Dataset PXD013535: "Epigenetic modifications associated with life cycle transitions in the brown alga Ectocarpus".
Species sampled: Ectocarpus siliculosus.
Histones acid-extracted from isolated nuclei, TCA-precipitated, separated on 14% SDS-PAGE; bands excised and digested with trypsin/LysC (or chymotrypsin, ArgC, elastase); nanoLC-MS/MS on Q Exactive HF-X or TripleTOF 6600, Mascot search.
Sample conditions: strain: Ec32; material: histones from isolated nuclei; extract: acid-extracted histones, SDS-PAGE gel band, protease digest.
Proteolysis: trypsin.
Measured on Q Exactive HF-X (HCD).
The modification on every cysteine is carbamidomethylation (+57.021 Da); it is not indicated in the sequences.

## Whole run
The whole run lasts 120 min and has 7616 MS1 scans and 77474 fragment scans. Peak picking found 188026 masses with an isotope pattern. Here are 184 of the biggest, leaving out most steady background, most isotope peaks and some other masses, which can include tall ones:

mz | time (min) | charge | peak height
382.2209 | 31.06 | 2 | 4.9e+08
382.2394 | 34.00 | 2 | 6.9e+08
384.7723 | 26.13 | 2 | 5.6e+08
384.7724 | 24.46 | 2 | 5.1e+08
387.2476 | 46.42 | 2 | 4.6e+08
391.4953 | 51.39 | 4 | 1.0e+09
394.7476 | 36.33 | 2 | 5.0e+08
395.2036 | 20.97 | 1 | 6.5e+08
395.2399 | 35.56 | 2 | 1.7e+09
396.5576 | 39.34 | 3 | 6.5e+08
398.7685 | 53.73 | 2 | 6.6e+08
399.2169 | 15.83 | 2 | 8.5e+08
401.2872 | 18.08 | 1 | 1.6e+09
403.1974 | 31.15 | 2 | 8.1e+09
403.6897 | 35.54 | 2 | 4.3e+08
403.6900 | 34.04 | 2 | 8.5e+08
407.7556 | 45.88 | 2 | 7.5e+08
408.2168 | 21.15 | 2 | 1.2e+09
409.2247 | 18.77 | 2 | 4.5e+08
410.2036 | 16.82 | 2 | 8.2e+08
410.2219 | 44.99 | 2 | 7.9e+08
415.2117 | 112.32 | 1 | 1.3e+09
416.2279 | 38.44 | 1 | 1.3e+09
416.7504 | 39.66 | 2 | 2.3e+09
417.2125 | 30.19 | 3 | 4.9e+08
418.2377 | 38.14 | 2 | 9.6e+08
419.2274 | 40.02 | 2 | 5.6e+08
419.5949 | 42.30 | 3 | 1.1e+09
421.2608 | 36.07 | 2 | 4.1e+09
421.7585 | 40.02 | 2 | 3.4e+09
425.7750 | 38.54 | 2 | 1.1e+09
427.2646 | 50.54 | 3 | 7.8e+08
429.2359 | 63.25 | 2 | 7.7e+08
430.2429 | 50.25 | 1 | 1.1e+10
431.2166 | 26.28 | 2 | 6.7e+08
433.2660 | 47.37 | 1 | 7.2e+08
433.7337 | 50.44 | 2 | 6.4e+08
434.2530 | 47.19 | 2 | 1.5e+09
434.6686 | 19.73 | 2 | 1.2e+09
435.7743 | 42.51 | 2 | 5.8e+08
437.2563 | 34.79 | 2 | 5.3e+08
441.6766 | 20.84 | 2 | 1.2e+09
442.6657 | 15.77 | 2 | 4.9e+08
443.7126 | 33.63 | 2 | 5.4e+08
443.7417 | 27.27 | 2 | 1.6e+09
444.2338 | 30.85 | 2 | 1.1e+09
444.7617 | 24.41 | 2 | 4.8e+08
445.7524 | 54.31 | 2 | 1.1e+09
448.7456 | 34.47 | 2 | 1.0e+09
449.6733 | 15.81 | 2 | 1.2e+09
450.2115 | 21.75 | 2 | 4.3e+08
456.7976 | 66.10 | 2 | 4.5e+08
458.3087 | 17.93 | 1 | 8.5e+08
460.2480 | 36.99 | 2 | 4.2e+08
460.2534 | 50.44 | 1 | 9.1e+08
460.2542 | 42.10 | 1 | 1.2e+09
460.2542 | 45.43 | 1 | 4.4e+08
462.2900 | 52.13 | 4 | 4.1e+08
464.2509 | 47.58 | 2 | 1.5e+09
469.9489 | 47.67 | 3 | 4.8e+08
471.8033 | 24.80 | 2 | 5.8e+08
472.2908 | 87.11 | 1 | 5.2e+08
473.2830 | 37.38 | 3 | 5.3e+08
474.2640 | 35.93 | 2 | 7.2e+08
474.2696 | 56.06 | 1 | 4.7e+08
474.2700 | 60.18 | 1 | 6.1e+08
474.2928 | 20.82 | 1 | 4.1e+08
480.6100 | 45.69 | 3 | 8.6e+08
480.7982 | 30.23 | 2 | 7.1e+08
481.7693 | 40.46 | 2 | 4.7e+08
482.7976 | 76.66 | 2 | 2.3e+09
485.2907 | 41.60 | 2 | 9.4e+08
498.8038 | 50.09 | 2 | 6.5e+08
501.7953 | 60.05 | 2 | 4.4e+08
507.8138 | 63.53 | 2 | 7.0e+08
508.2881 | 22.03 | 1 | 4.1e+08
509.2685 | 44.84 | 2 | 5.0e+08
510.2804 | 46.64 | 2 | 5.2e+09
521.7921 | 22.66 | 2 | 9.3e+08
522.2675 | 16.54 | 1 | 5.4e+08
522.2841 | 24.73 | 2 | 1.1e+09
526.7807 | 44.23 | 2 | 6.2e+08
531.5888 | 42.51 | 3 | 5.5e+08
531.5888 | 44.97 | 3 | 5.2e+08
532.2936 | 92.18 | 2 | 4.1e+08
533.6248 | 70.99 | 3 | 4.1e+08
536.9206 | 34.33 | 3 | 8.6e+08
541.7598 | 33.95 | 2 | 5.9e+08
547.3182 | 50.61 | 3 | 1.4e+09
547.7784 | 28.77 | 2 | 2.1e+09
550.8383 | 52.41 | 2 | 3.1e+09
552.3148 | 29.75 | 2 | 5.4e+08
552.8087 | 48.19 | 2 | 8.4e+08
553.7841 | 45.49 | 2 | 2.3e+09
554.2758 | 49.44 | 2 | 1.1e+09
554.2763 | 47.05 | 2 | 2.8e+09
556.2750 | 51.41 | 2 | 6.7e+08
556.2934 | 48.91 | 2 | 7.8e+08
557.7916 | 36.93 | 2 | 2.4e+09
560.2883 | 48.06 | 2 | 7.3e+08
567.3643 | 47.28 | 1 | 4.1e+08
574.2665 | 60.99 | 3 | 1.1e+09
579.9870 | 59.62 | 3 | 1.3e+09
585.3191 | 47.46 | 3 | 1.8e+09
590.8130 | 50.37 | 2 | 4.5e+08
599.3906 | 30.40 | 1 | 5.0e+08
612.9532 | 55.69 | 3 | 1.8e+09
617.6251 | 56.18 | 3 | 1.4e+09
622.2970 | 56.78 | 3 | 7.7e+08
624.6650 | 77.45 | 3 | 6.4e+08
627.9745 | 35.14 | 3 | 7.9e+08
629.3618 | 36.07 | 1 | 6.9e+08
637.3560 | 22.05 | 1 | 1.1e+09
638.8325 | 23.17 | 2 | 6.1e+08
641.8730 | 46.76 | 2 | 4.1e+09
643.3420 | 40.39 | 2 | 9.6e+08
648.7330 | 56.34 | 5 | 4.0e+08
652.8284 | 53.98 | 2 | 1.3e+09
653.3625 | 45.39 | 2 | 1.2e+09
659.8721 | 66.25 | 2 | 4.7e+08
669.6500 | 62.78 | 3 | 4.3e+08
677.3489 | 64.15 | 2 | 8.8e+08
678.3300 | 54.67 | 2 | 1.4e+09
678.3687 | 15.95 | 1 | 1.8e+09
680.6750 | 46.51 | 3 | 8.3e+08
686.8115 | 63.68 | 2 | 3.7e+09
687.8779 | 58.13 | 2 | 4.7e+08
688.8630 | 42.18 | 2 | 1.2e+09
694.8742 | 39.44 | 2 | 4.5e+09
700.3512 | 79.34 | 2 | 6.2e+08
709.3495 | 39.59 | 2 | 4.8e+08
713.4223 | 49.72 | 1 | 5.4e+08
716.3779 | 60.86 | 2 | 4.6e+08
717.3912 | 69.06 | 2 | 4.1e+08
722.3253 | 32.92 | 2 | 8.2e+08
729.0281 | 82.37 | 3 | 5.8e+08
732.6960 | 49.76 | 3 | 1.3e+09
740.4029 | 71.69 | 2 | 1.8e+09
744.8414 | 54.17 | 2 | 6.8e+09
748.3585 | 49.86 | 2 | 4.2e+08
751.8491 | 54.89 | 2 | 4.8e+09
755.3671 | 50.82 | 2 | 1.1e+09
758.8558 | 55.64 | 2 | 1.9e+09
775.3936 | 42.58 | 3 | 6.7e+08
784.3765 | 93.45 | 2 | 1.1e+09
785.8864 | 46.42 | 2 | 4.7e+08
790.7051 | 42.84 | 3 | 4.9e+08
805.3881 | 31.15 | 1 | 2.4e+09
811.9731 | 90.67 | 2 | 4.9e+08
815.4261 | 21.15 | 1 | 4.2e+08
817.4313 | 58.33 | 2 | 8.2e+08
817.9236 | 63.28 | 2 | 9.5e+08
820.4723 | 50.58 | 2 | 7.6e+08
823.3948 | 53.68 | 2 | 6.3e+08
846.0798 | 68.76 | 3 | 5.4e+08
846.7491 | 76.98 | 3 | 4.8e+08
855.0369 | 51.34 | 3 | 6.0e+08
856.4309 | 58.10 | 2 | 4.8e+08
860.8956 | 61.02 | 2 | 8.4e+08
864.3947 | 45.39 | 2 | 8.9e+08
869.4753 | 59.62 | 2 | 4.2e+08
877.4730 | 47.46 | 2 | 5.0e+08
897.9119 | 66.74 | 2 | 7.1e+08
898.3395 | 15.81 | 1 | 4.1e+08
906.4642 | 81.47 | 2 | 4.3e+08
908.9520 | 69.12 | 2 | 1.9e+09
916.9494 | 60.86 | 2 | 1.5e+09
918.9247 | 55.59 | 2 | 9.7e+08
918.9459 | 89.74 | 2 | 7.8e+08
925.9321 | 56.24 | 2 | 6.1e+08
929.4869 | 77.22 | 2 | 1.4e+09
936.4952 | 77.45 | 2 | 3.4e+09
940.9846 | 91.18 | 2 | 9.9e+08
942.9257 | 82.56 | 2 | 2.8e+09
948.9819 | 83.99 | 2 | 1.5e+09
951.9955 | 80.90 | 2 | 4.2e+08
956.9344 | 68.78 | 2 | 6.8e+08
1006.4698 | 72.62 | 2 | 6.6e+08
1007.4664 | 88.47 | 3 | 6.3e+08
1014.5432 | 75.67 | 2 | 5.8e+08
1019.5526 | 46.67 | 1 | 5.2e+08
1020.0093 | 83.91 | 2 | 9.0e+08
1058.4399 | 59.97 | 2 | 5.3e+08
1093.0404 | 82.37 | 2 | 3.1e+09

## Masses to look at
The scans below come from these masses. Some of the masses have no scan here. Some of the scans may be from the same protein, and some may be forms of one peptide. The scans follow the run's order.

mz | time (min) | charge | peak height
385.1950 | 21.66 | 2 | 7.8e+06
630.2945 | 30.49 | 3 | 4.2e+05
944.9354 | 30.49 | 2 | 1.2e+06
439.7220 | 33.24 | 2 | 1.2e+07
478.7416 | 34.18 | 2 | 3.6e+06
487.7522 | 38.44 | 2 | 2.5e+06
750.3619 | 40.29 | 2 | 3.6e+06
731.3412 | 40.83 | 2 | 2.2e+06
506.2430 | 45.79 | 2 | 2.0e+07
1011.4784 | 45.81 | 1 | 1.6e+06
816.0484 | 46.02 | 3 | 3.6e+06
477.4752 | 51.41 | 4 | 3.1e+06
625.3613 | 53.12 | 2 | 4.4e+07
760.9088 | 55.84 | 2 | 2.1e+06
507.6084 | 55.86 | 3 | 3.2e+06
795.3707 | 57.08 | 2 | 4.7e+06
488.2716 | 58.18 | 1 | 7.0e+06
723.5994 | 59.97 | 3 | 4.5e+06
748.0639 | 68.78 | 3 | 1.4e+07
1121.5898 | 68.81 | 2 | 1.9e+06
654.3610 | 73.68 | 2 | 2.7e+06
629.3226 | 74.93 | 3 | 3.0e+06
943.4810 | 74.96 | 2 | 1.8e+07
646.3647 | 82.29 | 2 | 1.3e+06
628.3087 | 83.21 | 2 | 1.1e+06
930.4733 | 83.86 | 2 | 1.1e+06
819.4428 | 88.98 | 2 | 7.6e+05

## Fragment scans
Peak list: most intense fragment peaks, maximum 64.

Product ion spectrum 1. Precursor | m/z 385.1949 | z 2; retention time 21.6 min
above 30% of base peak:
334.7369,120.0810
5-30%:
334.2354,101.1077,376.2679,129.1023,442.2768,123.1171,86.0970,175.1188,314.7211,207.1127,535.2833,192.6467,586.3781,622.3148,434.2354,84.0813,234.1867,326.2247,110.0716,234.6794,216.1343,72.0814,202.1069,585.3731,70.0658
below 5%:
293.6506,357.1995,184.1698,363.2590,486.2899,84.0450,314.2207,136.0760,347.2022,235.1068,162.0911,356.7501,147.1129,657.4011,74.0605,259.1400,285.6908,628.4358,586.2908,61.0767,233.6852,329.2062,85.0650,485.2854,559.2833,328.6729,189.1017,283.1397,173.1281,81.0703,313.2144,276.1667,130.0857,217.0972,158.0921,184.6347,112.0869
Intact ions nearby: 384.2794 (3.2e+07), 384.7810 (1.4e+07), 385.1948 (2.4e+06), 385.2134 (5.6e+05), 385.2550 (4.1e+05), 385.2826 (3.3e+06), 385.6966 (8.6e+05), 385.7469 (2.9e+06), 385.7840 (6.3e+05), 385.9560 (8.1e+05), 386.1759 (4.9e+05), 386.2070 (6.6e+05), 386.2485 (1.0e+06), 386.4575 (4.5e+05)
Proposed peptides:
- FSTSATR (prob. 99%)
From: RHD3a, RHD3/Sey1 family GTPase involved in the ER-to-Golgi traffic (RHD3a, D8LTX2)
Fragment matches:
| m/z | ion |
|---|---|
| 74.0605 | imm T |
| 112.0869 | imm R-NH3 |
| 120.0810 | imm F |
| 158.0921 | y1-NH3 |
| 175.1188 | y1 |
| 207.1127 | a2 |
| 217.0972 | b2-H2O |
| 235.1068 | b2 |
| 259.1400 | y2-NH3 |
| 276.1667 | y2 |
| 347.2022 | y3 |
| 434.2354 | y4 |
| 535.2833 | y5 |
| 622.3148 | y6 |

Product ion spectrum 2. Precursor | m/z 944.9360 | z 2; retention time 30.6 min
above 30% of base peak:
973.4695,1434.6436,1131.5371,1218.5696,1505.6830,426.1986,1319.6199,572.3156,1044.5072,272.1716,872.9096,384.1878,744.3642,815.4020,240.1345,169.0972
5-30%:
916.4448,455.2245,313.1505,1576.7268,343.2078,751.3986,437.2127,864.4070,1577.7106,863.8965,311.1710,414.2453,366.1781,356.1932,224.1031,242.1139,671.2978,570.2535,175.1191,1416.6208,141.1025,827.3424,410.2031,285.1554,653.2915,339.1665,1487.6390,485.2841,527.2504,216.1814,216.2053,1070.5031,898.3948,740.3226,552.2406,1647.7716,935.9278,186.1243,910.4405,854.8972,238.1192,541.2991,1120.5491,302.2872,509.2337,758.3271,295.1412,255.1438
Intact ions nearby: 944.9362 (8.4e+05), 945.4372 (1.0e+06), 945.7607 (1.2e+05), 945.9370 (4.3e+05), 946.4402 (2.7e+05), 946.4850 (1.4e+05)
Proposed peptides:
- GSPAAADTSSAGTAGDSAAAPR (prob. 99%)
From: Letm1 RBD domain-containing protein (Esi_0069_0076, D8LRP1)
Fragment matches:
| m/z | ion |
|---|---|
| 141.1025 | int. PA-CO |
| 169.0972 | int. PA |
| 175.1191 | y1 |
| 224.1031 | b3-H2O |
| 240.1345 | int. PAA |
| 242.1139 | b3 |
| 255.1438 | y2-NH3 |
| 272.1716 | y2 |
| 285.1554 | a4 |
| 295.1412 | b4-H2O |
| 311.1710 | int. PAAA |
| 313.1505 | b4 |
| 343.2078 | y3 |
| 356.1932 | a5 |
| 366.1781 | b5-H2O |
| 384.1878 | b5 |
| 414.2453 | y4 |
| 426.1986 | int. PAAAD |
| 437.2127 | b6-H2O |
| 455.2245 | b6 |
| 485.2841 | y5 |
| 552.2406 | b7-H2O |
| 570.2535 | b7 |
| 572.3156 | y6 |
| 653.2915 | b8-H2O |
| 671.2978 | b8 |
| 740.3226 | b9-H2O |
| 744.3642 | y8 |
| 758.3271 | b9 |
| 815.4020 | y9 |
| 863.8965 | y20-H2O++ |
| 872.9096 | y20++ |
| 898.3948 | b11-H2O |
| 916.4448 | y10 |
| 935.9278 | prec-H2O++ |
| 973.4695 | y11 |
| 1044.5072 | y12 |
| 1131.5371 | y13 |
| 1218.5696 | y14 |
| 1319.6199 | y15 |
| 1434.6436 | y16 |
| 1505.6830 | y17 |
| 1576.7268 | y18 |
| 1647.7716 | y19 |

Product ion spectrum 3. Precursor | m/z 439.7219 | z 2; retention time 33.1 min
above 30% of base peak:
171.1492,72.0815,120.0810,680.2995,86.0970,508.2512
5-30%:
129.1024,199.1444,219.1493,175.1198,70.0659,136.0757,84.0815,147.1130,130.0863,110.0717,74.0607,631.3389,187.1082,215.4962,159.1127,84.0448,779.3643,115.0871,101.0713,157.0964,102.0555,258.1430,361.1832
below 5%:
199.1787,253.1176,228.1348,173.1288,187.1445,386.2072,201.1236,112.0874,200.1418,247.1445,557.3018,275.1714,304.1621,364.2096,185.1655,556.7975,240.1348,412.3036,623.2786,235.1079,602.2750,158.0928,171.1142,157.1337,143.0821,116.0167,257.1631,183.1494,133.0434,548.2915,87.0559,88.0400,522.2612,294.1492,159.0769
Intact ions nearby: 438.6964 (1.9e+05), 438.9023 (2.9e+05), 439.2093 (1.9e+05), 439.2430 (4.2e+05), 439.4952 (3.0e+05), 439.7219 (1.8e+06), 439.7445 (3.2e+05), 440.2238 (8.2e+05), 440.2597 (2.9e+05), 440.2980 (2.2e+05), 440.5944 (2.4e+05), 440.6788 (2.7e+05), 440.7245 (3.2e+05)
Proposed peptides:
- VVGDFGER (prob. 99%)
From: RHD3a, RHD3/Sey1 family GTPase involved in the ER-to-Golgi traffic (RHD3a, D8LTX2)
Fragment matches:
| m/z | ion |
|---|---|
| 72.0815 | imm V |
| 84.0448 | imm E-H2O |
| 88.0400 | imm D |
| 102.0555 | imm E |
| 112.0874 | imm R-NH3 |
| 120.0810 | imm F |
| 129.1024 | int. VG-CO |
| 157.0964 | int. VG |
| 158.0928 | y1-NH3 |
| 171.1492 | a2 |
| 175.1198 | y1 |
| 199.1444 | b2 |
| 304.1621 | y2 |
| 361.1832 | y3 |
| 508.2512 | y4 |
| 623.2786 | y5 |
| 680.2995 | y6 |
| 779.3643 | y7 |

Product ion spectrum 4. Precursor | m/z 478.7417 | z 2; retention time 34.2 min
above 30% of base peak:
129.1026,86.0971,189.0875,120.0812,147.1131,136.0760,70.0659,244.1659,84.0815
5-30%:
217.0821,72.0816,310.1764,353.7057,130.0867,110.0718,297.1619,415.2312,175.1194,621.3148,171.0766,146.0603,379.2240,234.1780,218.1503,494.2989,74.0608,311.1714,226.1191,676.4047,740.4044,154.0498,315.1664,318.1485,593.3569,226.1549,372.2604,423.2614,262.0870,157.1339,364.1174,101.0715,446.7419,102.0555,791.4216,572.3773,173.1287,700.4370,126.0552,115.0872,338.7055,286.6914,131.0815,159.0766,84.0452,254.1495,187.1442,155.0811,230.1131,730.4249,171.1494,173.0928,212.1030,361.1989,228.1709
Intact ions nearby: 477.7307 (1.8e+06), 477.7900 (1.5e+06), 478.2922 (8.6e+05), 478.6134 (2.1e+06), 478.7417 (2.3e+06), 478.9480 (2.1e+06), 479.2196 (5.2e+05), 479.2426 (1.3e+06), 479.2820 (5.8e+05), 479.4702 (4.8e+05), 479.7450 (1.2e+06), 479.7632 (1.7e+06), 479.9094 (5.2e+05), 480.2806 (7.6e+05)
Proposed peptides:
- SEM[Oxidation]VALYK (prob. 99%)
From: RHD3a, RHD3/Sey1 family GTPase involved in the ER-to-Golgi traffic (RHD3a, D8LTX2)
Fragment matches:
| m/z | ion |
|---|---|
| 72.0816 | imm V |
| 84.0452 | imm E-H2O |
| 84.0815 | imm K-NH3 |
| 86.0971 | imm L/I |
| 102.0555 | imm E |
| 129.1026 | y1-H2O |
| 130.0867 | y1-NH3 |
| 136.0760 | imm Y |
| 147.1131 | y1 |
| 189.0875 | a2 |
| 217.0821 | b2 |
| 310.1764 | y2 |
| 318.1485 | int. M[Oxidation]VA |
| 364.1174 | b3 |
| 423.2614 | y3 |
| 446.7419 | prec-CH4SO++ |
| 494.2989 | y4 |
| 676.4047 | y6-CH4SO |
| 740.4044 | y6 |

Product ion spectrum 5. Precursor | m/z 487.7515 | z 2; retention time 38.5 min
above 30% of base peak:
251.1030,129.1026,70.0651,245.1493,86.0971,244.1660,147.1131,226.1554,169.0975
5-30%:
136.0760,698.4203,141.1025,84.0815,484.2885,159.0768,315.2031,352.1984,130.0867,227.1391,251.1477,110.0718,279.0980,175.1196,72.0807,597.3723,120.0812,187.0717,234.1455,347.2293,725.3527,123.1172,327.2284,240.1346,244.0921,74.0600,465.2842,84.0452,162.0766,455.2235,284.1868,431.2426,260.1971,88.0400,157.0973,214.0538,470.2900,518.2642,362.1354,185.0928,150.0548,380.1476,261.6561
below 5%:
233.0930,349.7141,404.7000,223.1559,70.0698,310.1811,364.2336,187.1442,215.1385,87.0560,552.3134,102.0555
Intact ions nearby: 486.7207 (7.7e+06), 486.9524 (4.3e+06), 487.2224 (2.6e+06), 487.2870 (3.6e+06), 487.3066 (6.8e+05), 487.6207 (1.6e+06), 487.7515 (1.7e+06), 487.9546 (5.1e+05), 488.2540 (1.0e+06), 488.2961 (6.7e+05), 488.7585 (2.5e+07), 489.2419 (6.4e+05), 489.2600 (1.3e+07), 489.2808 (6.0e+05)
Proposed peptides:
- DAGATMIPAK (prob. 70%)
- DAGATMIAPK (prob. 20%)
From: RHD3a, RHD3/Sey1 family GTPase involved in the ER-to-Golgi traffic (RHD3a, D8LTX2), if the peptide is right
Fragment matches for the first candidate:
| m/z | ion |
|---|---|
| 70.0651 | imm P |
| 74.0600 | imm T |
| 84.0815 | imm K-NH3 |
| 86.0971 | imm L/I |
| 88.0400 | a1 |
| 129.1026 | y1-H2O |
| 130.0867 | y1-NH3 |
| 147.1131 | y1 |
| 159.0768 | a2 |
| 187.0717 | b2 |
| 244.0921 | b3 |
| 315.2031 | y3 |

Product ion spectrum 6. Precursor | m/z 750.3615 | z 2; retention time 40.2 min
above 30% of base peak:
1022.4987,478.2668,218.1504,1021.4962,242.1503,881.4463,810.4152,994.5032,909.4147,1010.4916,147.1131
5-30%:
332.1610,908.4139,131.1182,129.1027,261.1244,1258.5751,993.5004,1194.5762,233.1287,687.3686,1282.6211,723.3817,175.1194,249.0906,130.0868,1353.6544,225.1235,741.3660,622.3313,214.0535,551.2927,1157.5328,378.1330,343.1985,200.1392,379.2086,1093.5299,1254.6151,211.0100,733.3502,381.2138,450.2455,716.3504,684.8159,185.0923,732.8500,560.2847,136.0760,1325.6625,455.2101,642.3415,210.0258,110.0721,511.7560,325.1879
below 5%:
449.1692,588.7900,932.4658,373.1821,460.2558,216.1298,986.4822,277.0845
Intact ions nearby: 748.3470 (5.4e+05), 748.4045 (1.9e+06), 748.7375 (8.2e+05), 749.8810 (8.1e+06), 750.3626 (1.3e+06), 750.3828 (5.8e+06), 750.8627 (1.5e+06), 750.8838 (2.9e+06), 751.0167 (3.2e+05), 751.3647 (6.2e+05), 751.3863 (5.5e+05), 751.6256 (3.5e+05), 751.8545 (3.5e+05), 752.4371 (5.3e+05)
Proposed peptides:
- LQTM[Oxidation]EASTATAGFR (prob. 99%)
From: RHD3a, RHD3/Sey1 family GTPase involved in the ER-to-Golgi traffic (RHD3a, D8LTX2)
Fragment matches:
| m/z | ion |
|---|---|
| 175.1194 | y1 |
| 225.1235 | b2-NH3 |
| 242.1503 | b2 |
| 325.1879 | b3-H2O |
| 343.1985 | b3 |
| 378.1330 | int. TM[Oxidation]E |
| 379.2086 | y3 |
| 449.1692 | int. TM[Oxidation]EA |
| 450.2455 | y4 |
| 551.2927 | y5 |
| 622.3313 | y6 |
| 684.8159 | y13-H2O++ |
| 723.3817 | y7 |
| 741.3660 | prec-H2O++ |
| 810.4152 | y8 |
| 881.4463 | y9 |
| 986.4822 | b10-CH4SO |
| 1010.4916 | y10 |
| 1093.5299 | y11-CH4SO |
| 1157.5328 | y11 |
| 1194.5762 | y12-CH4SO |
| 1258.5751 | y12 |
Likely co-fragmented peptide: SERYESGVIPYAK (2+), giving y1 147.1131, y2 218.1504, b3 373.1821, y3 381.2138, y4 478.2668, b8 908.4139, b9 1021.4962

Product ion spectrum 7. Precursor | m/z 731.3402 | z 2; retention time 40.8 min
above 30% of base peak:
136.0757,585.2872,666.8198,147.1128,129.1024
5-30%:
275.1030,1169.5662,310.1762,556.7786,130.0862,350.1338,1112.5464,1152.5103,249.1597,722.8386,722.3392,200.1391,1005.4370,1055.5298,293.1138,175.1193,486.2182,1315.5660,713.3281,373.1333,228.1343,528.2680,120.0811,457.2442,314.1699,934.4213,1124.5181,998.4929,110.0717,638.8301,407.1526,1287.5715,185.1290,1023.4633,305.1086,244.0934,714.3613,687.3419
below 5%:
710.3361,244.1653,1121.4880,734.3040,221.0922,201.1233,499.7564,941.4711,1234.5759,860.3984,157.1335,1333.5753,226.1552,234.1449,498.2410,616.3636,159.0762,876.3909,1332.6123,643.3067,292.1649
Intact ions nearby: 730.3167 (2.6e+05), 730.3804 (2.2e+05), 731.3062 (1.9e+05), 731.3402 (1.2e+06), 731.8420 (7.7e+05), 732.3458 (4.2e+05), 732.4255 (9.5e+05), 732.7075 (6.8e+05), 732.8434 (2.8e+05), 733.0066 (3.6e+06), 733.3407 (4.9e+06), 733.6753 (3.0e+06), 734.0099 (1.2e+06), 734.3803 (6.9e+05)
Proposed peptides:
- EYGGNLQGFTGYR (prob. 70%)
Fragment matches:
| m/z | ion |
|---|---|
| 120.0811 | imm F |
| 136.0757 | imm Y |
| 159.0762 | int. TG |
| 175.1193 | y1 |
| 200.1391 | int. NL-CO |
| 221.0922 | int. YG |
| 228.1343 | int. NL |
| 275.1030 | b2-H2O |
| 293.1138 | b2 |
| 350.1338 | b3 |
| 407.1526 | b4 |
| 528.2680 | y9++ |
| 556.7786 | y10++ |
| 585.2872 | y11++ |
| 666.8198 | y12++ |
| 722.3392 | prec-H2O++ |
| 722.8386 | prec-NH3++ |
| 941.4711 | y8 |
| 1055.5298 | y9 |
| 1112.5464 | y10 |
| 1124.5181 | b11 |
| 1169.5662 | y11 |
| 1287.5715 | b12 |
| 1332.6123 | y12 |

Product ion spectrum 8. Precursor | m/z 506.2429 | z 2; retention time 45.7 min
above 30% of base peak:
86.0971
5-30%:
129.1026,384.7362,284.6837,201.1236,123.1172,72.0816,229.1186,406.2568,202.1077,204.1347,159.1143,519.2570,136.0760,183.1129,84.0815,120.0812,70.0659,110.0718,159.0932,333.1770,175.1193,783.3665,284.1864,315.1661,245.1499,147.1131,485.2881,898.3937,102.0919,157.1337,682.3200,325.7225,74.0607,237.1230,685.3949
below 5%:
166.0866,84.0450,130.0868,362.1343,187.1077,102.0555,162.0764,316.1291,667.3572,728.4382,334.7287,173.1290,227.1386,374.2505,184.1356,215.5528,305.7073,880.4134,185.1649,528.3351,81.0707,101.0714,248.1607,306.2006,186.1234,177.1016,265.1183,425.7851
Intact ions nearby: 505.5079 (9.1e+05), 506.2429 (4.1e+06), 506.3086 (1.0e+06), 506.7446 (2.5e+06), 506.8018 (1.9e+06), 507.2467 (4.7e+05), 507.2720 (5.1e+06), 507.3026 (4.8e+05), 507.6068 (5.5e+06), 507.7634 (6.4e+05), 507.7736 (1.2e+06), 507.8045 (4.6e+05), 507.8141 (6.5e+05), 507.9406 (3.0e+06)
Proposed peptides:
- LDTYWEGK (prob. 99%)
From: Uncharacterized protein (Esi_0121_0043, D8LDP4)
Fragment matches:
| m/z | ion |
|---|---|
| 74.0607 | imm T |
| 84.0450 | imm E-H2O |
| 84.0815 | imm K-NH3 |
| 86.0971 | imm L/I |
| 102.0555 | imm E |
| 129.1026 | y1-H2O |
| 130.0868 | y1-NH3 |
| 136.0760 | imm Y |
| 147.1131 | y1 |
| 159.0932 | imm W |
| 186.1234 | y2-H2O |
| 187.1077 | y2-NH3 |
| 201.1236 | a2 |
| 204.1347 | y2 |
| 229.1186 | b2 |
| 315.1661 | y3-H2O |
| 333.1770 | y3 |
| 519.2570 | y4 |
| 682.3200 | y5 |
| 783.3665 | y6 |
| 898.3937 | y7 |

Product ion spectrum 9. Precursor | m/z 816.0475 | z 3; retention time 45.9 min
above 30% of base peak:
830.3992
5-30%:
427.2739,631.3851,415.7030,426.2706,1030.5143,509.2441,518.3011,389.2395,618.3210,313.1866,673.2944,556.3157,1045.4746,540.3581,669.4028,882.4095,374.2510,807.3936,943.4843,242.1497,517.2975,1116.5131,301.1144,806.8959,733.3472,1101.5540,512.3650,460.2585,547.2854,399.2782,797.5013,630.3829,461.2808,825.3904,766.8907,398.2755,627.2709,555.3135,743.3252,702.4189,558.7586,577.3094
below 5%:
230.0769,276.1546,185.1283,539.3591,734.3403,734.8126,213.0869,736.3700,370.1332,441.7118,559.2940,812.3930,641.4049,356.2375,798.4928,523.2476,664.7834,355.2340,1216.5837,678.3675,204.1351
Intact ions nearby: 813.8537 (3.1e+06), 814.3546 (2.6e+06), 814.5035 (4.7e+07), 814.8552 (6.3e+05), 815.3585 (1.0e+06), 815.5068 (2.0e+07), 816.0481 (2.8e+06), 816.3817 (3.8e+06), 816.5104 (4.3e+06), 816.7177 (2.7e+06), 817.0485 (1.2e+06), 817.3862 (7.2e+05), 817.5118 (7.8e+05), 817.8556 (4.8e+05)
Proposed peptides:
- AGPHTITM[Oxidation]GYANDASLPDASGGAAGK (prob. 99%)
From: RHD3a, RHD3/Sey1 family GTPase involved in the ER-to-Golgi traffic (RHD3a, D8LTX2)
Fragment matches:
| m/z | ion |
|---|---|
| 204.1351 | y2 |
| 213.0869 | int. PD |
| 230.0769 | int. ND |
| 301.1144 | int. AND |
| 415.7030 | y10++ |
| 441.7118 | b9++ |
| 460.2585 | y6 |
| 523.2476 | b10++ |
| 547.2854 | y7 |
| 558.7586 | b11++ |
| 559.2940 | b6-H2O |
| 577.3094 | b6 |
| 618.3210 | y8 |
| 664.7834 | b13-NH3++ |
| 673.2944 | b13++ |
| 733.3472 | y9 |
| 743.3252 | b15-H2O++ |
| 807.3936 | b8-H2O |
| 812.3930 | y10-H2O |
| 825.3904 | b8 |
| 830.3992 | y10 |
| 882.4095 | b9 |
| 943.4843 | y11 |
| 1030.5143 | y12 |
| 1045.4746 | b10 |
| 1101.5540 | y13 |
| 1116.5131 | b11 |
| 1216.5837 | y14 |

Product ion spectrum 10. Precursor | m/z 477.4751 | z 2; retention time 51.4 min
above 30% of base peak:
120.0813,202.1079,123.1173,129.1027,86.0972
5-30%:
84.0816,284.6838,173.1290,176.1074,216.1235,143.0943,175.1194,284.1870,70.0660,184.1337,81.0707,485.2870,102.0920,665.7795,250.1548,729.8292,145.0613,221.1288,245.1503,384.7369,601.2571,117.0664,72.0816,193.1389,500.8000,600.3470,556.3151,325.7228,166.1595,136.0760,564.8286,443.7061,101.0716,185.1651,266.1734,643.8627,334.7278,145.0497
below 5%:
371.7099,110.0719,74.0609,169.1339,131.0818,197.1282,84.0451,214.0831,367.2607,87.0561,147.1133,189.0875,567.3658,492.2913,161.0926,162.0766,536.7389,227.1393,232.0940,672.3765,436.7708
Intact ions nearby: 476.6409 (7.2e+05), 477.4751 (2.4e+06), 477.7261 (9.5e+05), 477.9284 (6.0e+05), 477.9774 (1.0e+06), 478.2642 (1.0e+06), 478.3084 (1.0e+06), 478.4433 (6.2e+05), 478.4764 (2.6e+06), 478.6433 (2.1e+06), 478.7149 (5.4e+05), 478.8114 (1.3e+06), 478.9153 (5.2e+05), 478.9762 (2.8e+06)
Proposed peptides: no peptide assigned

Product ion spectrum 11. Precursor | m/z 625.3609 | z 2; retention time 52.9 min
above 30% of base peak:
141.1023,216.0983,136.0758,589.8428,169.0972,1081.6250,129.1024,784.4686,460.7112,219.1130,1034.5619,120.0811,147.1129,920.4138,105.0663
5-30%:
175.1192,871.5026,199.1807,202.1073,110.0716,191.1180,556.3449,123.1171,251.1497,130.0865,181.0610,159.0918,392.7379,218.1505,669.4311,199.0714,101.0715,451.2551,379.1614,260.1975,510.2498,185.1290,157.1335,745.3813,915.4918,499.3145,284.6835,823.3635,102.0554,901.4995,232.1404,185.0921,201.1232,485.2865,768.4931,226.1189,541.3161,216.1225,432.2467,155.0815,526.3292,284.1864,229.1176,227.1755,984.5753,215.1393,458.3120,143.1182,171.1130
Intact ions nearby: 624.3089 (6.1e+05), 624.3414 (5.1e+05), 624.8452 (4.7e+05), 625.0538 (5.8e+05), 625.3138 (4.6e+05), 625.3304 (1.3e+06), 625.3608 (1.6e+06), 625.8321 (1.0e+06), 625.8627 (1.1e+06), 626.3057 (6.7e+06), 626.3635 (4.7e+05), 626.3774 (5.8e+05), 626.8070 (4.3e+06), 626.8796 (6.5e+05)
Proposed peptides:
- APPSEVLGPALAK (prob. 99%)
From: Uncharacterized protein (Esi_0121_0043, D8LDP4)
Fragment matches:
| m/z | ion |
|---|---|
| 102.0554 | imm E |
| 129.1024 | y1-H2O |
| 130.0865 | y1-NH3 |
| 141.1023 | a2 |
| 147.1129 | y1 |
| 169.0972 | b2 |
| 201.1232 | y2-NH3 |
| 218.1505 | y2 |
| 226.1189 | int. GPA |
| 541.3161 | y11++ |
| 556.3449 | y6 |
| 589.8428 | y12++ |
| 669.4311 | y7 |
| 768.4931 | y8 |
| 984.5753 | y10 |
| 1081.6250 | y11 |
Likely co-fragmented peptide: SQYSPQTLLGR (2+), giving y1 175.1192, b2 216.0983, y2 232.1404, b3 379.1614, y4 458.3120, y7 784.4686, y8 871.5026, y9 1034.5619

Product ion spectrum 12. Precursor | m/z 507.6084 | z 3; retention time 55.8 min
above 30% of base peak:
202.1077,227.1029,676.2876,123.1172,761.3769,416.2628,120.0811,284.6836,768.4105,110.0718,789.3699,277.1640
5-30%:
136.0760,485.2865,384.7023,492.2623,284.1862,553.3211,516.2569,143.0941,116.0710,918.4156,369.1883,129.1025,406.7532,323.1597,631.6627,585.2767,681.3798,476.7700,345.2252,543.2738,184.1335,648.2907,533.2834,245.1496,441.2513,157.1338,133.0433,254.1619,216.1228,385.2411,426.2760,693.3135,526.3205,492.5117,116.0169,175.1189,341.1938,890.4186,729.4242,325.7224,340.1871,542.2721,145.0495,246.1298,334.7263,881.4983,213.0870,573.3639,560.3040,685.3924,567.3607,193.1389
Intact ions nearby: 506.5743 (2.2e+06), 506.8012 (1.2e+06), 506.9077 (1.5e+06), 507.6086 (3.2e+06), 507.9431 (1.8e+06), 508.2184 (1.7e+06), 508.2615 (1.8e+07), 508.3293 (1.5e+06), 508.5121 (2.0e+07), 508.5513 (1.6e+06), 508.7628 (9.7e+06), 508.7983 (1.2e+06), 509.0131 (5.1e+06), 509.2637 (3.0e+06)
Proposed peptides:
- YHAVAYATAIEALK (prob. 60%)
From: RHD3a, RHD3/Sey1 family GTPase involved in the ER-to-Golgi traffic (RHD3a, D8LTX2), if the peptide is right
Fragment matches:
| m/z | ion |
|---|---|
| 110.0718 | imm H |
| 129.1025 | y1-H2O |
| 136.0760 | imm Y |
| 542.2721 | b5 |
| 573.3639 | y5 |

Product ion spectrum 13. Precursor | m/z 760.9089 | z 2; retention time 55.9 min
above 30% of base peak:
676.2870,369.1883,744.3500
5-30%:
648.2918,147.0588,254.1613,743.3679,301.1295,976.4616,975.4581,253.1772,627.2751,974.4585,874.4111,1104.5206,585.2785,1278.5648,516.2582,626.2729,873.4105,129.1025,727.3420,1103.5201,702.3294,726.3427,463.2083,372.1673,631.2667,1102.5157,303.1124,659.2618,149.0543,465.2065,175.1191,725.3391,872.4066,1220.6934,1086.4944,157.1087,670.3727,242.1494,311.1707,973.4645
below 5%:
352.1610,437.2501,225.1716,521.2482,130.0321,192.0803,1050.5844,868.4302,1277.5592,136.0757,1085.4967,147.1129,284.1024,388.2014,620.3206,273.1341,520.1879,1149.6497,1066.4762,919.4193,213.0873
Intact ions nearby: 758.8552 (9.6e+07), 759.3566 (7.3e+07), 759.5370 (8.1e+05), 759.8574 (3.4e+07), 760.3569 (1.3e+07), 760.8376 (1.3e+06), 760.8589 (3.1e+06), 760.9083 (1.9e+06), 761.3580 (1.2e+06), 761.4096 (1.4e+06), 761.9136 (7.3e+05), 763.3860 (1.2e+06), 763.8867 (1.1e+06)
Proposed peptides:
- YHAVAYATAIEALK (prob. 90%)
From: RHD3a, RHD3/Sey1 family GTPase involved in the ER-to-Golgi traffic (RHD3a, D8LTX2)
Fragment matches:
| m/z | ion |
|---|---|
| 129.1025 | y1-H2O |
| 136.0757 | imm Y |
| 147.1129 | y1 |
| 273.1341 | a2 |
| 301.1295 | b2 |
| 372.1673 | b3 |
| 670.3727 | y13-H2O++ |
| 1050.5844 | y10 |
| 1149.6497 | y11 |
| 1220.6934 | y12 |

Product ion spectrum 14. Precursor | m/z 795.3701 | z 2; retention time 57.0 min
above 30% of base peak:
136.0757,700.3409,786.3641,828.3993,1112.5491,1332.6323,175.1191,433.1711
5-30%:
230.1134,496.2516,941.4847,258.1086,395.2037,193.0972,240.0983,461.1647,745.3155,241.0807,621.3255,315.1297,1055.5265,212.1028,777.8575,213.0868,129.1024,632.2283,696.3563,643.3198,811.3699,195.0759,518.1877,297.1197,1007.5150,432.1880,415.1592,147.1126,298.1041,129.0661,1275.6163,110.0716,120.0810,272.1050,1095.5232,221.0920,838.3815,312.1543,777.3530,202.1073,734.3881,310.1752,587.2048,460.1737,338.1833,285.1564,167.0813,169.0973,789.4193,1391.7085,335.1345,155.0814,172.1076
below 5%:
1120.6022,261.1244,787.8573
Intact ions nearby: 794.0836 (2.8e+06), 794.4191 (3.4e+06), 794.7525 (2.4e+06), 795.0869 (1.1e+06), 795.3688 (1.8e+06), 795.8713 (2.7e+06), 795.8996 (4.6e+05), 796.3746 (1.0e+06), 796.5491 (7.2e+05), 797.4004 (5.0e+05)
Proposed peptides:
- QEGYGNLQGFTGYR (prob. 99%)
From: RHD3a, RHD3/Sey1 family GTPase involved in the ER-to-Golgi traffic (RHD3a, D8LTX2)
Fragment matches:
| m/z | ion |
|---|---|
| 120.0810 | imm F |
| 136.0757 | imm Y |
| 175.1191 | y1 |
| 193.0972 | int. GY-CO |
| 221.0920 | int. GY |
| 230.1134 | a2 |
| 240.0983 | b2-H2O |
| 241.0807 | b2-NH3 |
| 258.1086 | b2 |
| 285.1564 | int. GNL |
| 297.1197 | b3-H2O |
| 298.1041 | b3-NH3 |
| 315.1297 | b3 |
| 335.1345 | int. YGN |
| 338.1833 | y2 |
| 395.2037 | y3 |
| 461.1647 | b4-NH3 |
| 496.2516 | y4 |
| 518.1877 | b5-NH3 |
| 632.2283 | b6-NH3 |
| 643.3198 | y5 |
| 700.3409 | y6 |
| 745.3155 | b7-NH3 |
| 786.3641 | prec-H2O++ |
| 811.3699 | y7-NH3 |
| 828.3993 | y7 |
| 941.4847 | y8 |
| 1055.5265 | y9 |
| 1095.5232 | y10-NH3 |
| 1112.5491 | y10 |
| 1275.6163 | y11 |
| 1332.6323 | y12 |

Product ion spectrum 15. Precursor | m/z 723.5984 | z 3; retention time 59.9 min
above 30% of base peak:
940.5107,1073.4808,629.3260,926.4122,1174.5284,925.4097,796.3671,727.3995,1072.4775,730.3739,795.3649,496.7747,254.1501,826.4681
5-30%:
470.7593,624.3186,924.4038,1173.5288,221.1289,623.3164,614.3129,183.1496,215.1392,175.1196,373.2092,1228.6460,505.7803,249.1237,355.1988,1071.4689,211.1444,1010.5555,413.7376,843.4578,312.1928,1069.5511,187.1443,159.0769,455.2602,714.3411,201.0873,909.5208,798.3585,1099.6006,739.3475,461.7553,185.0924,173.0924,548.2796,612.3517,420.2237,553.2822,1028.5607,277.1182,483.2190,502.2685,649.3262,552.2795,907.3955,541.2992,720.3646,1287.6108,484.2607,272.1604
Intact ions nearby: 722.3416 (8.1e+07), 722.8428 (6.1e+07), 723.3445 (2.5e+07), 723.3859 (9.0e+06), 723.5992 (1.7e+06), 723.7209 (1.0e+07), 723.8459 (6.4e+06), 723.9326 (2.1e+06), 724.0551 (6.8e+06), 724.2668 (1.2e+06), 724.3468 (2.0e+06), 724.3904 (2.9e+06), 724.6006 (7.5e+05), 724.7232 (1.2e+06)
Proposed peptides: no confident match
Seems to contain ions of: KGEIDAIVTTAEPLTPQQEK (3+), giving b6 614.3129, y5 629.3260, b7 727.3995, y6 730.3739, b8 826.4681, y7 843.4578, y8 940.5107, b10 1028.5607, y9 1069.5511, b11 1099.6006, b12 1228.6460

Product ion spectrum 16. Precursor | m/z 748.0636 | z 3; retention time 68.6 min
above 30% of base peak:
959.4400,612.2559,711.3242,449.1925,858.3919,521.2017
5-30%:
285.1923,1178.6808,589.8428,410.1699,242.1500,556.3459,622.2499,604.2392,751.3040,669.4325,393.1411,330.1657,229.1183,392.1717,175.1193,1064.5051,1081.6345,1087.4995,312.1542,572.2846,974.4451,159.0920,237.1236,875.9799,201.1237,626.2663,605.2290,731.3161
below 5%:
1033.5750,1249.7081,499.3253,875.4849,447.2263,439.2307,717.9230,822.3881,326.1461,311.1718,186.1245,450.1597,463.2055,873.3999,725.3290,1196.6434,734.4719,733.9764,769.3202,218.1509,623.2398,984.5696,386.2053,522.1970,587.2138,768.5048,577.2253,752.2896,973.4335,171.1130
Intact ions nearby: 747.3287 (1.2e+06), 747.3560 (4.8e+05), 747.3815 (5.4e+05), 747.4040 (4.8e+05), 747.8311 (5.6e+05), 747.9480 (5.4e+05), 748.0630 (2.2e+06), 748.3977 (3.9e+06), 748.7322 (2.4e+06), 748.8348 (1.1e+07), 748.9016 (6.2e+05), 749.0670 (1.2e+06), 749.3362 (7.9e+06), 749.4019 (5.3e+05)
Compared with scan 11, this peptide measures about 992.46 Da heavier. The peaks in common include that scan's y2, y6, y7, y8, y10, y11 and y12++.
Proposed peptides:
- LDTYWEGKAPPSEVLGPALAK (prob. 99%)
From: Uncharacterized protein (Esi_0121_0043, D8LDP4)
Fragment matches:
| m/z | ion |
|---|---|
| 159.0920 | imm W |
| 201.1237 | a2 |
| 218.1509 | y2 |
| 229.1183 | b2 |
| 312.1542 | b3-H2O |
| 330.1657 | b3 |
| 499.3253 | y5 |
| 556.3459 | y6 |
| 572.2846 | b10-H2O++ |
| 589.8428 | y12++ |
| 669.4325 | y7 |
| 717.9230 | y15++ |
| 768.5048 | y8 |
| 875.4849 | y17++ |
| 875.9799 | y17++ M+1 |
| 984.5696 | y10 |
| 1064.5051 | b9 |
| 1081.6345 | y11 |
| 1178.6808 | y12 |
| 1249.7081 | y13 |

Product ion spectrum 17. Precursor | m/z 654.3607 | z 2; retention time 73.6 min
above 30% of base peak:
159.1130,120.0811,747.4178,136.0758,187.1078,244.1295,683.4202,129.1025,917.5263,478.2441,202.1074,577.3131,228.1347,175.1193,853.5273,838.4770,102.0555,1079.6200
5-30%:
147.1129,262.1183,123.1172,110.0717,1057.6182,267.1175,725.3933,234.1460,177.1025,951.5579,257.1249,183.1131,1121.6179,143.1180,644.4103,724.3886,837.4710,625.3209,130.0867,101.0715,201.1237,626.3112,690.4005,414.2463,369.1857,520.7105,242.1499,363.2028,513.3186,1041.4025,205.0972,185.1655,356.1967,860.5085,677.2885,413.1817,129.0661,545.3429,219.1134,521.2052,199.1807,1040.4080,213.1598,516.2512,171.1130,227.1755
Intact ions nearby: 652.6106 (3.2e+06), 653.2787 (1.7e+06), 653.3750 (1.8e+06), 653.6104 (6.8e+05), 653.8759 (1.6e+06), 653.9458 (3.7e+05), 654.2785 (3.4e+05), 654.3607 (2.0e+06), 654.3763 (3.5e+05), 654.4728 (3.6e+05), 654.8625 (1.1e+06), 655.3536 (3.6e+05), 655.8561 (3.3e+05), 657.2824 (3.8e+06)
Proposed peptides:
- SVGFGLGLVGM[Oxidation]VR (prob. 99%)
From: RHD3a, RHD3/Sey1 family GTPase involved in the ER-to-Golgi traffic (RHD3a, D8LTX2)
Fragment matches:
| m/z | ion |
|---|---|
| 120.0811 | imm F |
| 159.1130 | a2 |
| 175.1193 | y1 |
| 187.1078 | b2 |
| 228.1347 | int. GLG |
| 244.1295 | b3 |
| 262.1183 | int. GFG |
| 414.2463 | y4-CH4SO |
| 478.2441 | y4 |
| 513.3186 | y5-CH4SO |
| 577.3131 | y5 |
| 683.4202 | y7-CH4SO |
| 690.4005 | y6 |
| 747.4178 | y7 |
| 853.5273 | y9-CH4SO |
| 860.5085 | y8 |
| 917.5263 | y9 |
| 1057.6182 | y11-CH4SO |
| 1121.6179 | y11 |

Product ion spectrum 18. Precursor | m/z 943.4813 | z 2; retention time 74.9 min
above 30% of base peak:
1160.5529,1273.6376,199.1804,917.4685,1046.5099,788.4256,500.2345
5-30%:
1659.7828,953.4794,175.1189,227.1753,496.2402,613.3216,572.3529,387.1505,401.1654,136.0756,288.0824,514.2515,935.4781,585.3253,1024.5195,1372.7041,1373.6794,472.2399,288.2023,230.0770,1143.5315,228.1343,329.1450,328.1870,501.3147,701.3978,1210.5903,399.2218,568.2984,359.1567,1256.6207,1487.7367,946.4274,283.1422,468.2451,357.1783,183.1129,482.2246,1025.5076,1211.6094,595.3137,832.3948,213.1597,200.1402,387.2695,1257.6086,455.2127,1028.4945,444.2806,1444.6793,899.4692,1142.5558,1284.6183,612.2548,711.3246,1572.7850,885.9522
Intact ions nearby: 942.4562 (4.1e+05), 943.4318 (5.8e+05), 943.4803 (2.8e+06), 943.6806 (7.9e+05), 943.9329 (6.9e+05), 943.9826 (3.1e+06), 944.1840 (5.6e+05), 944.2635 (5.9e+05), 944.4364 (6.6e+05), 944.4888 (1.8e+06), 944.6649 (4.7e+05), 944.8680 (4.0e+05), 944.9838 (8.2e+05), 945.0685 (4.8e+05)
Proposed peptides:
- LLGDDVLNEESEANVLR (prob. 99%)
From: RHD3a, RHD3/Sey1 family GTPase involved in the ER-to-Golgi traffic (RHD3a, D8LTX2)
Fragment matches:
| m/z | ion |
|---|---|
| 175.1189 | y1 |
| 199.1804 | a2 |
| 200.1402 | int. LN-CO |
| 213.1597 | int. VL |
| 227.1753 | b2 |
| 228.1343 | int. LN |
| 288.0824 | int. GDD |
| 288.2023 | y2 |
| 328.1870 | int. DVL |
| 357.1783 | int. LNE |
| 387.1505 | int. GDDV |
| 387.2695 | y3 |
| 399.2218 | b4 |
| 401.1654 | int. LGDD |
| 496.2402 | b5-H2O |
| 501.3147 | y4 |
| 514.2515 | b5 |
| 572.3529 | y5 |
| 585.3253 | a6 |
| 595.3137 | b6-H2O |
| 613.3216 | b6 |
| 701.3978 | y6 |
| 788.4256 | y7 |
| 917.4685 | y8 |
| 1028.4945 | y9-H2O |
| 1046.5099 | y9 |
| 1143.5315 | y10-NH3 |
| 1160.5529 | y10 |
| 1256.6207 | y11-NH3 |
| 1273.6376 | y11 |
| 1372.7041 | y12 |
| 1487.7367 | y13 |
| 1659.7828 | y15 |

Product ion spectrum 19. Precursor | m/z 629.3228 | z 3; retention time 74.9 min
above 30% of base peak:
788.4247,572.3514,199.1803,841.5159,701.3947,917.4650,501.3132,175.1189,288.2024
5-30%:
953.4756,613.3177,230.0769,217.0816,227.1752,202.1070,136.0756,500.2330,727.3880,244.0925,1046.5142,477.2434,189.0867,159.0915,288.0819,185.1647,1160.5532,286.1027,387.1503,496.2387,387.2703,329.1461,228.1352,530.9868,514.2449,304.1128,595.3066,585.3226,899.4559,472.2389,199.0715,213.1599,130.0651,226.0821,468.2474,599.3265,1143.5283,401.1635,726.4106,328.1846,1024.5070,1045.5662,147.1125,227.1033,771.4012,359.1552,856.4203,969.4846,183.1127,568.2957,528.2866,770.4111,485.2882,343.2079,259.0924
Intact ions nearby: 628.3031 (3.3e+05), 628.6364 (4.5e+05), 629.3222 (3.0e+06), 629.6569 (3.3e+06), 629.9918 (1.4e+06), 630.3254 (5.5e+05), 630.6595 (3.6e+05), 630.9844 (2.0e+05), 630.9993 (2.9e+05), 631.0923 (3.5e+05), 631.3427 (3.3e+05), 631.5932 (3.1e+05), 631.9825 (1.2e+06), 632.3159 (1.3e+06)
The same neutral mass as scan 18, at another charge and at about the same time. Recurring here: scan 18's y3, y4, y5, y6, y7, y8, y9 and y10.
Proposed peptides:
- LLGDDVLNEESEANVLR (prob. 99%)
From: RHD3a, RHD3/Sey1 family GTPase involved in the ER-to-Golgi traffic (RHD3a, D8LTX2)
Fragment matches:
| m/z | ion |
|---|---|
| 175.1189 | y1 |
| 185.1647 | int. VL-CO |
| 189.0867 | int. ES-CO |
| 199.0715 | int. ES-H2O |
| 199.1803 | a2 |
| 213.1599 | int. VL |
| 217.0816 | int. ES |
| 226.0821 | int. NE-H2O |
| 227.1752 | b2 |
| 228.1352 | int. LN |
| 244.0925 | int. NE |
| 259.0924 | int. EE |
| 288.0819 | int. GDD |
| 288.2024 | y2 |
| 328.1846 | int. DVL |
| 387.1503 | int. GDDV |
| 387.2703 | y3 |
| 401.1635 | int. LGDD |
| 496.2387 | b5-H2O |
| 501.3132 | y4 |
| 514.2449 | b5 |
| 572.3514 | y5 |
| 585.3226 | a6 |
| 595.3066 | b6-H2O |
| 613.3177 | b6 |
| 701.3947 | y6 |
| 770.4111 | y7-H2O |
| 771.4012 | y7-NH3 |
| 788.4247 | y7 |
| 899.4559 | y8-H2O |
| 917.4650 | y8 |
| 969.4846 | b9 |
| 1046.5142 | y9 |
| 1143.5283 | y10-NH3 |
| 1160.5532 | y10 |

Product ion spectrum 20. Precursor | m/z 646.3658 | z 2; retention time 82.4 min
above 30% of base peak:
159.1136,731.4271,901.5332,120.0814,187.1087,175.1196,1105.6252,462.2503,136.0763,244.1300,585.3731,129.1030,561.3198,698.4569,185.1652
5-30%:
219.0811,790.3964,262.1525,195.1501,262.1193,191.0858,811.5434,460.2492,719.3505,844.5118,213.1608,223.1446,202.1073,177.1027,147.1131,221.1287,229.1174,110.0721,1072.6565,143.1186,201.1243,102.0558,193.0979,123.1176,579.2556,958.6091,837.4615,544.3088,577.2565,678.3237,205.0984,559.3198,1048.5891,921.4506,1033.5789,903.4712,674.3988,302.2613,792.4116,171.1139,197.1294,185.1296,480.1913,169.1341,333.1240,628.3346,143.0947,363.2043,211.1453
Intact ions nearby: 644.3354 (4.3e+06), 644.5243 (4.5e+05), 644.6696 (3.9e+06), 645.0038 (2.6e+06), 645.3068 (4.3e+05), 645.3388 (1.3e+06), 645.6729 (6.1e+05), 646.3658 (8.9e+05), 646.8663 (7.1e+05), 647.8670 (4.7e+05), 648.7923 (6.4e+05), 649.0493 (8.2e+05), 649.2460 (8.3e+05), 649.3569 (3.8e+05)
Against scan 17, this peptide measures about 15.99 Da lighter. Recurring here: that scan's b2, b3 and y1. Moved by the same mass: scan 17's y4 to 462.2503, y5 to 561.3198, y6 to 674.3988, y7 to 731.4271, y8 to 844.5118.
Proposed peptides:
- SVGFGLGLVGMVR (prob. 99%)
From: RHD3a, RHD3/Sey1 family GTPase involved in the ER-to-Golgi traffic (RHD3a, D8LTX2)
Fragment matches:
| m/z | ion |
|---|---|
| 120.0814 | imm F |
| 143.1186 | int. GL-CO |
| 159.1136 | a2 |
| 171.1139 | int. GL |
| 175.1196 | y1 |
| 177.1027 | int. GF-CO |
| 185.1652 | int. LV-CO |
| 187.1087 | b2 |
| 205.0984 | int. GF |
| 213.1608 | int. LV |
| 244.1300 | b3 |
| 262.1193 | int. GFG |
| 462.2503 | y4 |
| 561.3198 | y5 |
| 674.3988 | y6 |
| 731.4271 | y7 |
| 844.5118 | y8 |
| 901.5332 | y9 |
| 1105.6252 | y11 |

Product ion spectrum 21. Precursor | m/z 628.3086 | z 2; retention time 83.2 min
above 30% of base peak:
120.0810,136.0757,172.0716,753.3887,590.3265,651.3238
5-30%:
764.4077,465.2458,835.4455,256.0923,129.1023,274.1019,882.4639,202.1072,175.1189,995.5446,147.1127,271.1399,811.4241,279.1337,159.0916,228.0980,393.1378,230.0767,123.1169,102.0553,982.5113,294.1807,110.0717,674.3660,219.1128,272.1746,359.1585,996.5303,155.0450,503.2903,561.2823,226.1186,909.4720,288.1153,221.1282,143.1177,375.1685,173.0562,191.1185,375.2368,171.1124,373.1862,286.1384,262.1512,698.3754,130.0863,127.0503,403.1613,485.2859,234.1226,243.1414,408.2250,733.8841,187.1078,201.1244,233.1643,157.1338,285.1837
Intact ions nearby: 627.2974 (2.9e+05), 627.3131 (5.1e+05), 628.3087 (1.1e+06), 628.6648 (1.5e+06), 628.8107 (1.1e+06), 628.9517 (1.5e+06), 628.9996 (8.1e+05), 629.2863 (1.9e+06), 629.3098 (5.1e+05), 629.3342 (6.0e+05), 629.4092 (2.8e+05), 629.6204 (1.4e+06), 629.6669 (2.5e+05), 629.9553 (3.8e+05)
Proposed peptides:
- DGTFALWGNFK (prob. 99%)
From: Letm1 RBD domain-containing protein (Esi_0069_0076, D8LRP1)
Fragment matches:
| m/z | ion |
|---|---|
| 120.0810 | imm F |
| 129.1023 | y1-H2O |
| 130.0863 | y1-NH3 |
| 147.1127 | y1 |
| 155.0450 | b2-H2O |
| 159.0916 | imm W |
| 173.0562 | b2 |
| 256.0923 | b3-H2O |
| 274.1019 | b3 |
| 294.1807 | y2 |
| 403.1613 | b4-H2O |
| 408.2250 | y3 |
| 465.2458 | y4 |
| 651.3238 | y5 |
| 764.4077 | y6 |
| 835.4455 | y7 |
| 982.5113 | y8 |
Likely co-fragmented peptide: NDYFSDFSGVYSQISR (3+), giving y1 175.1189, b2 230.0767, y2 262.1512, y3 375.2368, b3 393.1378, y4 503.2903, y5 590.3265, y6 753.3887, y8 909.4720

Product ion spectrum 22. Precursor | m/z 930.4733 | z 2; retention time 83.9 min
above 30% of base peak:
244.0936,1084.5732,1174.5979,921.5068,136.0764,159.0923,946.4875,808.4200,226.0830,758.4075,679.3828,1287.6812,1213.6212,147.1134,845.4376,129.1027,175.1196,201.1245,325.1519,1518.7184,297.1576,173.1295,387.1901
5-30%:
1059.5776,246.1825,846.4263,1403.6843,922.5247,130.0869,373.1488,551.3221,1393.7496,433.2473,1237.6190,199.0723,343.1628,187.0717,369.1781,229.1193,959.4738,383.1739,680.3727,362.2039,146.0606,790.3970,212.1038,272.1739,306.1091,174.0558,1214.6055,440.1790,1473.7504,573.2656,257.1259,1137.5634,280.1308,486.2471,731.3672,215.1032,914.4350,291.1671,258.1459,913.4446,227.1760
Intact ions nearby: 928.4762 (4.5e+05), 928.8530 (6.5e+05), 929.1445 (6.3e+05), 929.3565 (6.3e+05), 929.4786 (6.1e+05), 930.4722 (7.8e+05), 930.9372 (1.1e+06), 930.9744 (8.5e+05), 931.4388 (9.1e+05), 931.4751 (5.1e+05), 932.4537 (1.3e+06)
Proposed peptides:
- SLGEWLDLTSPEVAAGSK (prob. 99%)
From: Letm1 RBD domain-containing protein (Esi_0069_0076, D8LRP1)
Fragment matches:
| m/z | ion |
|---|---|
| 129.1027 | y1-H2O |
| 130.0869 | y1-NH3 |
| 147.1134 | y1 |
| 159.0923 | imm W |
| 173.1295 | a2 |
| 201.1245 | b2 |
| 258.1459 | b3 |
| 291.1671 | y3 |
| 362.2039 | y4 |
| 369.1781 | b4-H2O |
| 387.1901 | b4 |
| 433.2473 | y5 |
| 573.2656 | b5 |
| 758.4075 | y8 |
| 845.4376 | y9 |
| 946.4875 | y10 |
| 1059.5776 | y11 |
| 1174.5979 | y12 |
| 1287.6812 | y13 |
| 1473.7504 | y14 |

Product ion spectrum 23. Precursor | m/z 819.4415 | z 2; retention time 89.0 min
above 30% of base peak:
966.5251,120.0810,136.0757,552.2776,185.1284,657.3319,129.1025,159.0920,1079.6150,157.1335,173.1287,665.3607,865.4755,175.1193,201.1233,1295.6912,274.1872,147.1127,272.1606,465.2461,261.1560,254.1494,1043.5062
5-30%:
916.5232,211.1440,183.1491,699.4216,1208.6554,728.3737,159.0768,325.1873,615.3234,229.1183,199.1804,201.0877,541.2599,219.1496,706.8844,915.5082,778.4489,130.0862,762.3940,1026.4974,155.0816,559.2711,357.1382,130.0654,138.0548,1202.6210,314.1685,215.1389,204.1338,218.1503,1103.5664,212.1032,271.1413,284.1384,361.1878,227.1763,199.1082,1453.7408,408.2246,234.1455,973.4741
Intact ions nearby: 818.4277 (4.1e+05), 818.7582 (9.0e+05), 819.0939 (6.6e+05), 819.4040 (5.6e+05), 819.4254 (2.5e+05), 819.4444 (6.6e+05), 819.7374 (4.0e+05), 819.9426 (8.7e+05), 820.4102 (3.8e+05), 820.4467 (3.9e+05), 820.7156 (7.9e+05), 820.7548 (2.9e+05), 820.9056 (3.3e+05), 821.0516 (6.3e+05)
Proposed peptides:
- LASASEITSLLSGFGGK (prob. 99%)
From: RHD3a, RHD3/Sey1 family GTPase involved in the ER-to-Golgi traffic (RHD3a, D8LTX2)
Fragment matches:
| m/z | ion |
|---|---|
| 120.0810 | imm F |
| 129.1025 | y1-H2O |
| 130.0862 | y1-NH3 |
| 147.1127 | y1 |
| 157.1335 | a2 |
| 159.0768 | int. AS |
| 173.1287 | int. SL-CO |
| 185.1284 | b2 |
| 199.1804 | int. LL-CO |
| 201.1233 | int. SL |
| 204.1338 | y2 |
| 215.1389 | int. IT |
| 227.1763 | int. LL |
| 254.1494 | b3-H2O |
| 261.1560 | y3 |
| 272.1606 | b3 |
| 325.1873 | b4-H2O |
| 408.2246 | y4 |
| 465.2461 | y5 |
| 541.2599 | b6-H2O |
| 552.2776 | y6 |
| 559.2711 | b6 |
| 665.3607 | y7 |
| 778.4489 | y8 |
| 865.4755 | y9 |
| 966.5251 | y10 |
| 1079.6150 | y11 |
| 1208.6554 | y12 |
| 1295.6912 | y13 |
| 1453.7408 | y15 |

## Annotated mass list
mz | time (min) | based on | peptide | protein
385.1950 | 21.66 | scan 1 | FSTSATR | RHD3a
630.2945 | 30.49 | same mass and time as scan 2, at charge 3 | GSPAAADTSSAGTAGDSAAAPR | Letm1 RBD domain-containing protein (D8LRP1)
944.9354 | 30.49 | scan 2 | GSPAAADTSSAGTAGDSAAAPR | Letm1 RBD domain-containing protein (D8LRP1)
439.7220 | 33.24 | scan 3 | VVGDFGER | RHD3a
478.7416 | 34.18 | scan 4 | SEM[Oxidation]VALYK | RHD3a
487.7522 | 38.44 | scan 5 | DAGATMIPAK (uncertain) | RHD3a, if the peptide is right
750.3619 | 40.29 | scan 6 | LQTM[Oxidation]EASTATAGFR | RHD3a
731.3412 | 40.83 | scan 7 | EYGGNLQGFTGYR (uncertain) | -
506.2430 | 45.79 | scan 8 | LDTYWEGK | Uncharacterized protein (D8LDP4)
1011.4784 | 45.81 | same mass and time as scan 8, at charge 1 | LDTYWEGK | Uncharacterized protein (D8LDP4)
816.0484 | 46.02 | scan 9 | AGPHTITM[Oxidation]GYANDASLPDASGGAAGK | RHD3a
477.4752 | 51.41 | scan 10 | unassigned | -
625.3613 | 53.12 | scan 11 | APPSEVLGPALAK | Uncharacterized protein (D8LDP4)
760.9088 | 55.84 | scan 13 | YHAVAYATAIEALK | RHD3a
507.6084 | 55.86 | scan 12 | YHAVAYATAIEALK (uncertain) | RHD3a, if the peptide is right
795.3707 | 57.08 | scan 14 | QEGYGNLQGFTGYR | RHD3a
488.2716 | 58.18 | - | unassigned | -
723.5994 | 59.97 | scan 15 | unassigned | -
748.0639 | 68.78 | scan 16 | LDTYWEGKAPPSEVLGPALAK | Uncharacterized protein (D8LDP4)
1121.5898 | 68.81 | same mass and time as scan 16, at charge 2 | LDTYWEGKAPPSEVLGPALAK | Uncharacterized protein (D8LDP4)
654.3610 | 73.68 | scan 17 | SVGFGLGLVGM[Oxidation]VR | RHD3a
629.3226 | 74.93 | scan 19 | LLGDDVLNEESEANVLR | RHD3a
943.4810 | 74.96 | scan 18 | LLGDDVLNEESEANVLR | RHD3a
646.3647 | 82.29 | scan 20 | SVGFGLGLVGMVR | RHD3a
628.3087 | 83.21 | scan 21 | DGTFALWGNFK | Letm1 RBD domain-containing protein (D8LRP1)
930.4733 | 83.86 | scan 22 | SLGEWLDLTSPEVAAGSK | Letm1 RBD domain-containing protein (D8LRP1)
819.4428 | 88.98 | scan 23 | LASASEITSLLSGFGGK | RHD3a

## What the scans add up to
- Scans 1, 3, 4, 6, 9, 13, 14, 17, 18, 19, 20 and 23: 10 peptides of RHD3a, RHD3/Sey1 family GTPase involved in the ER-to-Golgi traffic (RHD3a, D8LTX2). These scans cover residues 67-83, 280-293, 296-309, 331-338, 366-373, 392-398, 439-455 and 521-573 of its 589 residues. Scans 5 and 12 may belong here too.
- Scans 2, 21 and 22: 3 peptides of Letm1 RBD domain-containing protein (Esi_0069_0076, D8LRP1). These scans cover residues 92-113, 133-143 and 414-431 of its 478 residues.
- Scans 8, 11 and 16: 3 peptides of Uncharacterized protein (Esi_0121_0043, D8LDP4). These scans cover residues 48-68 of its 132 residues.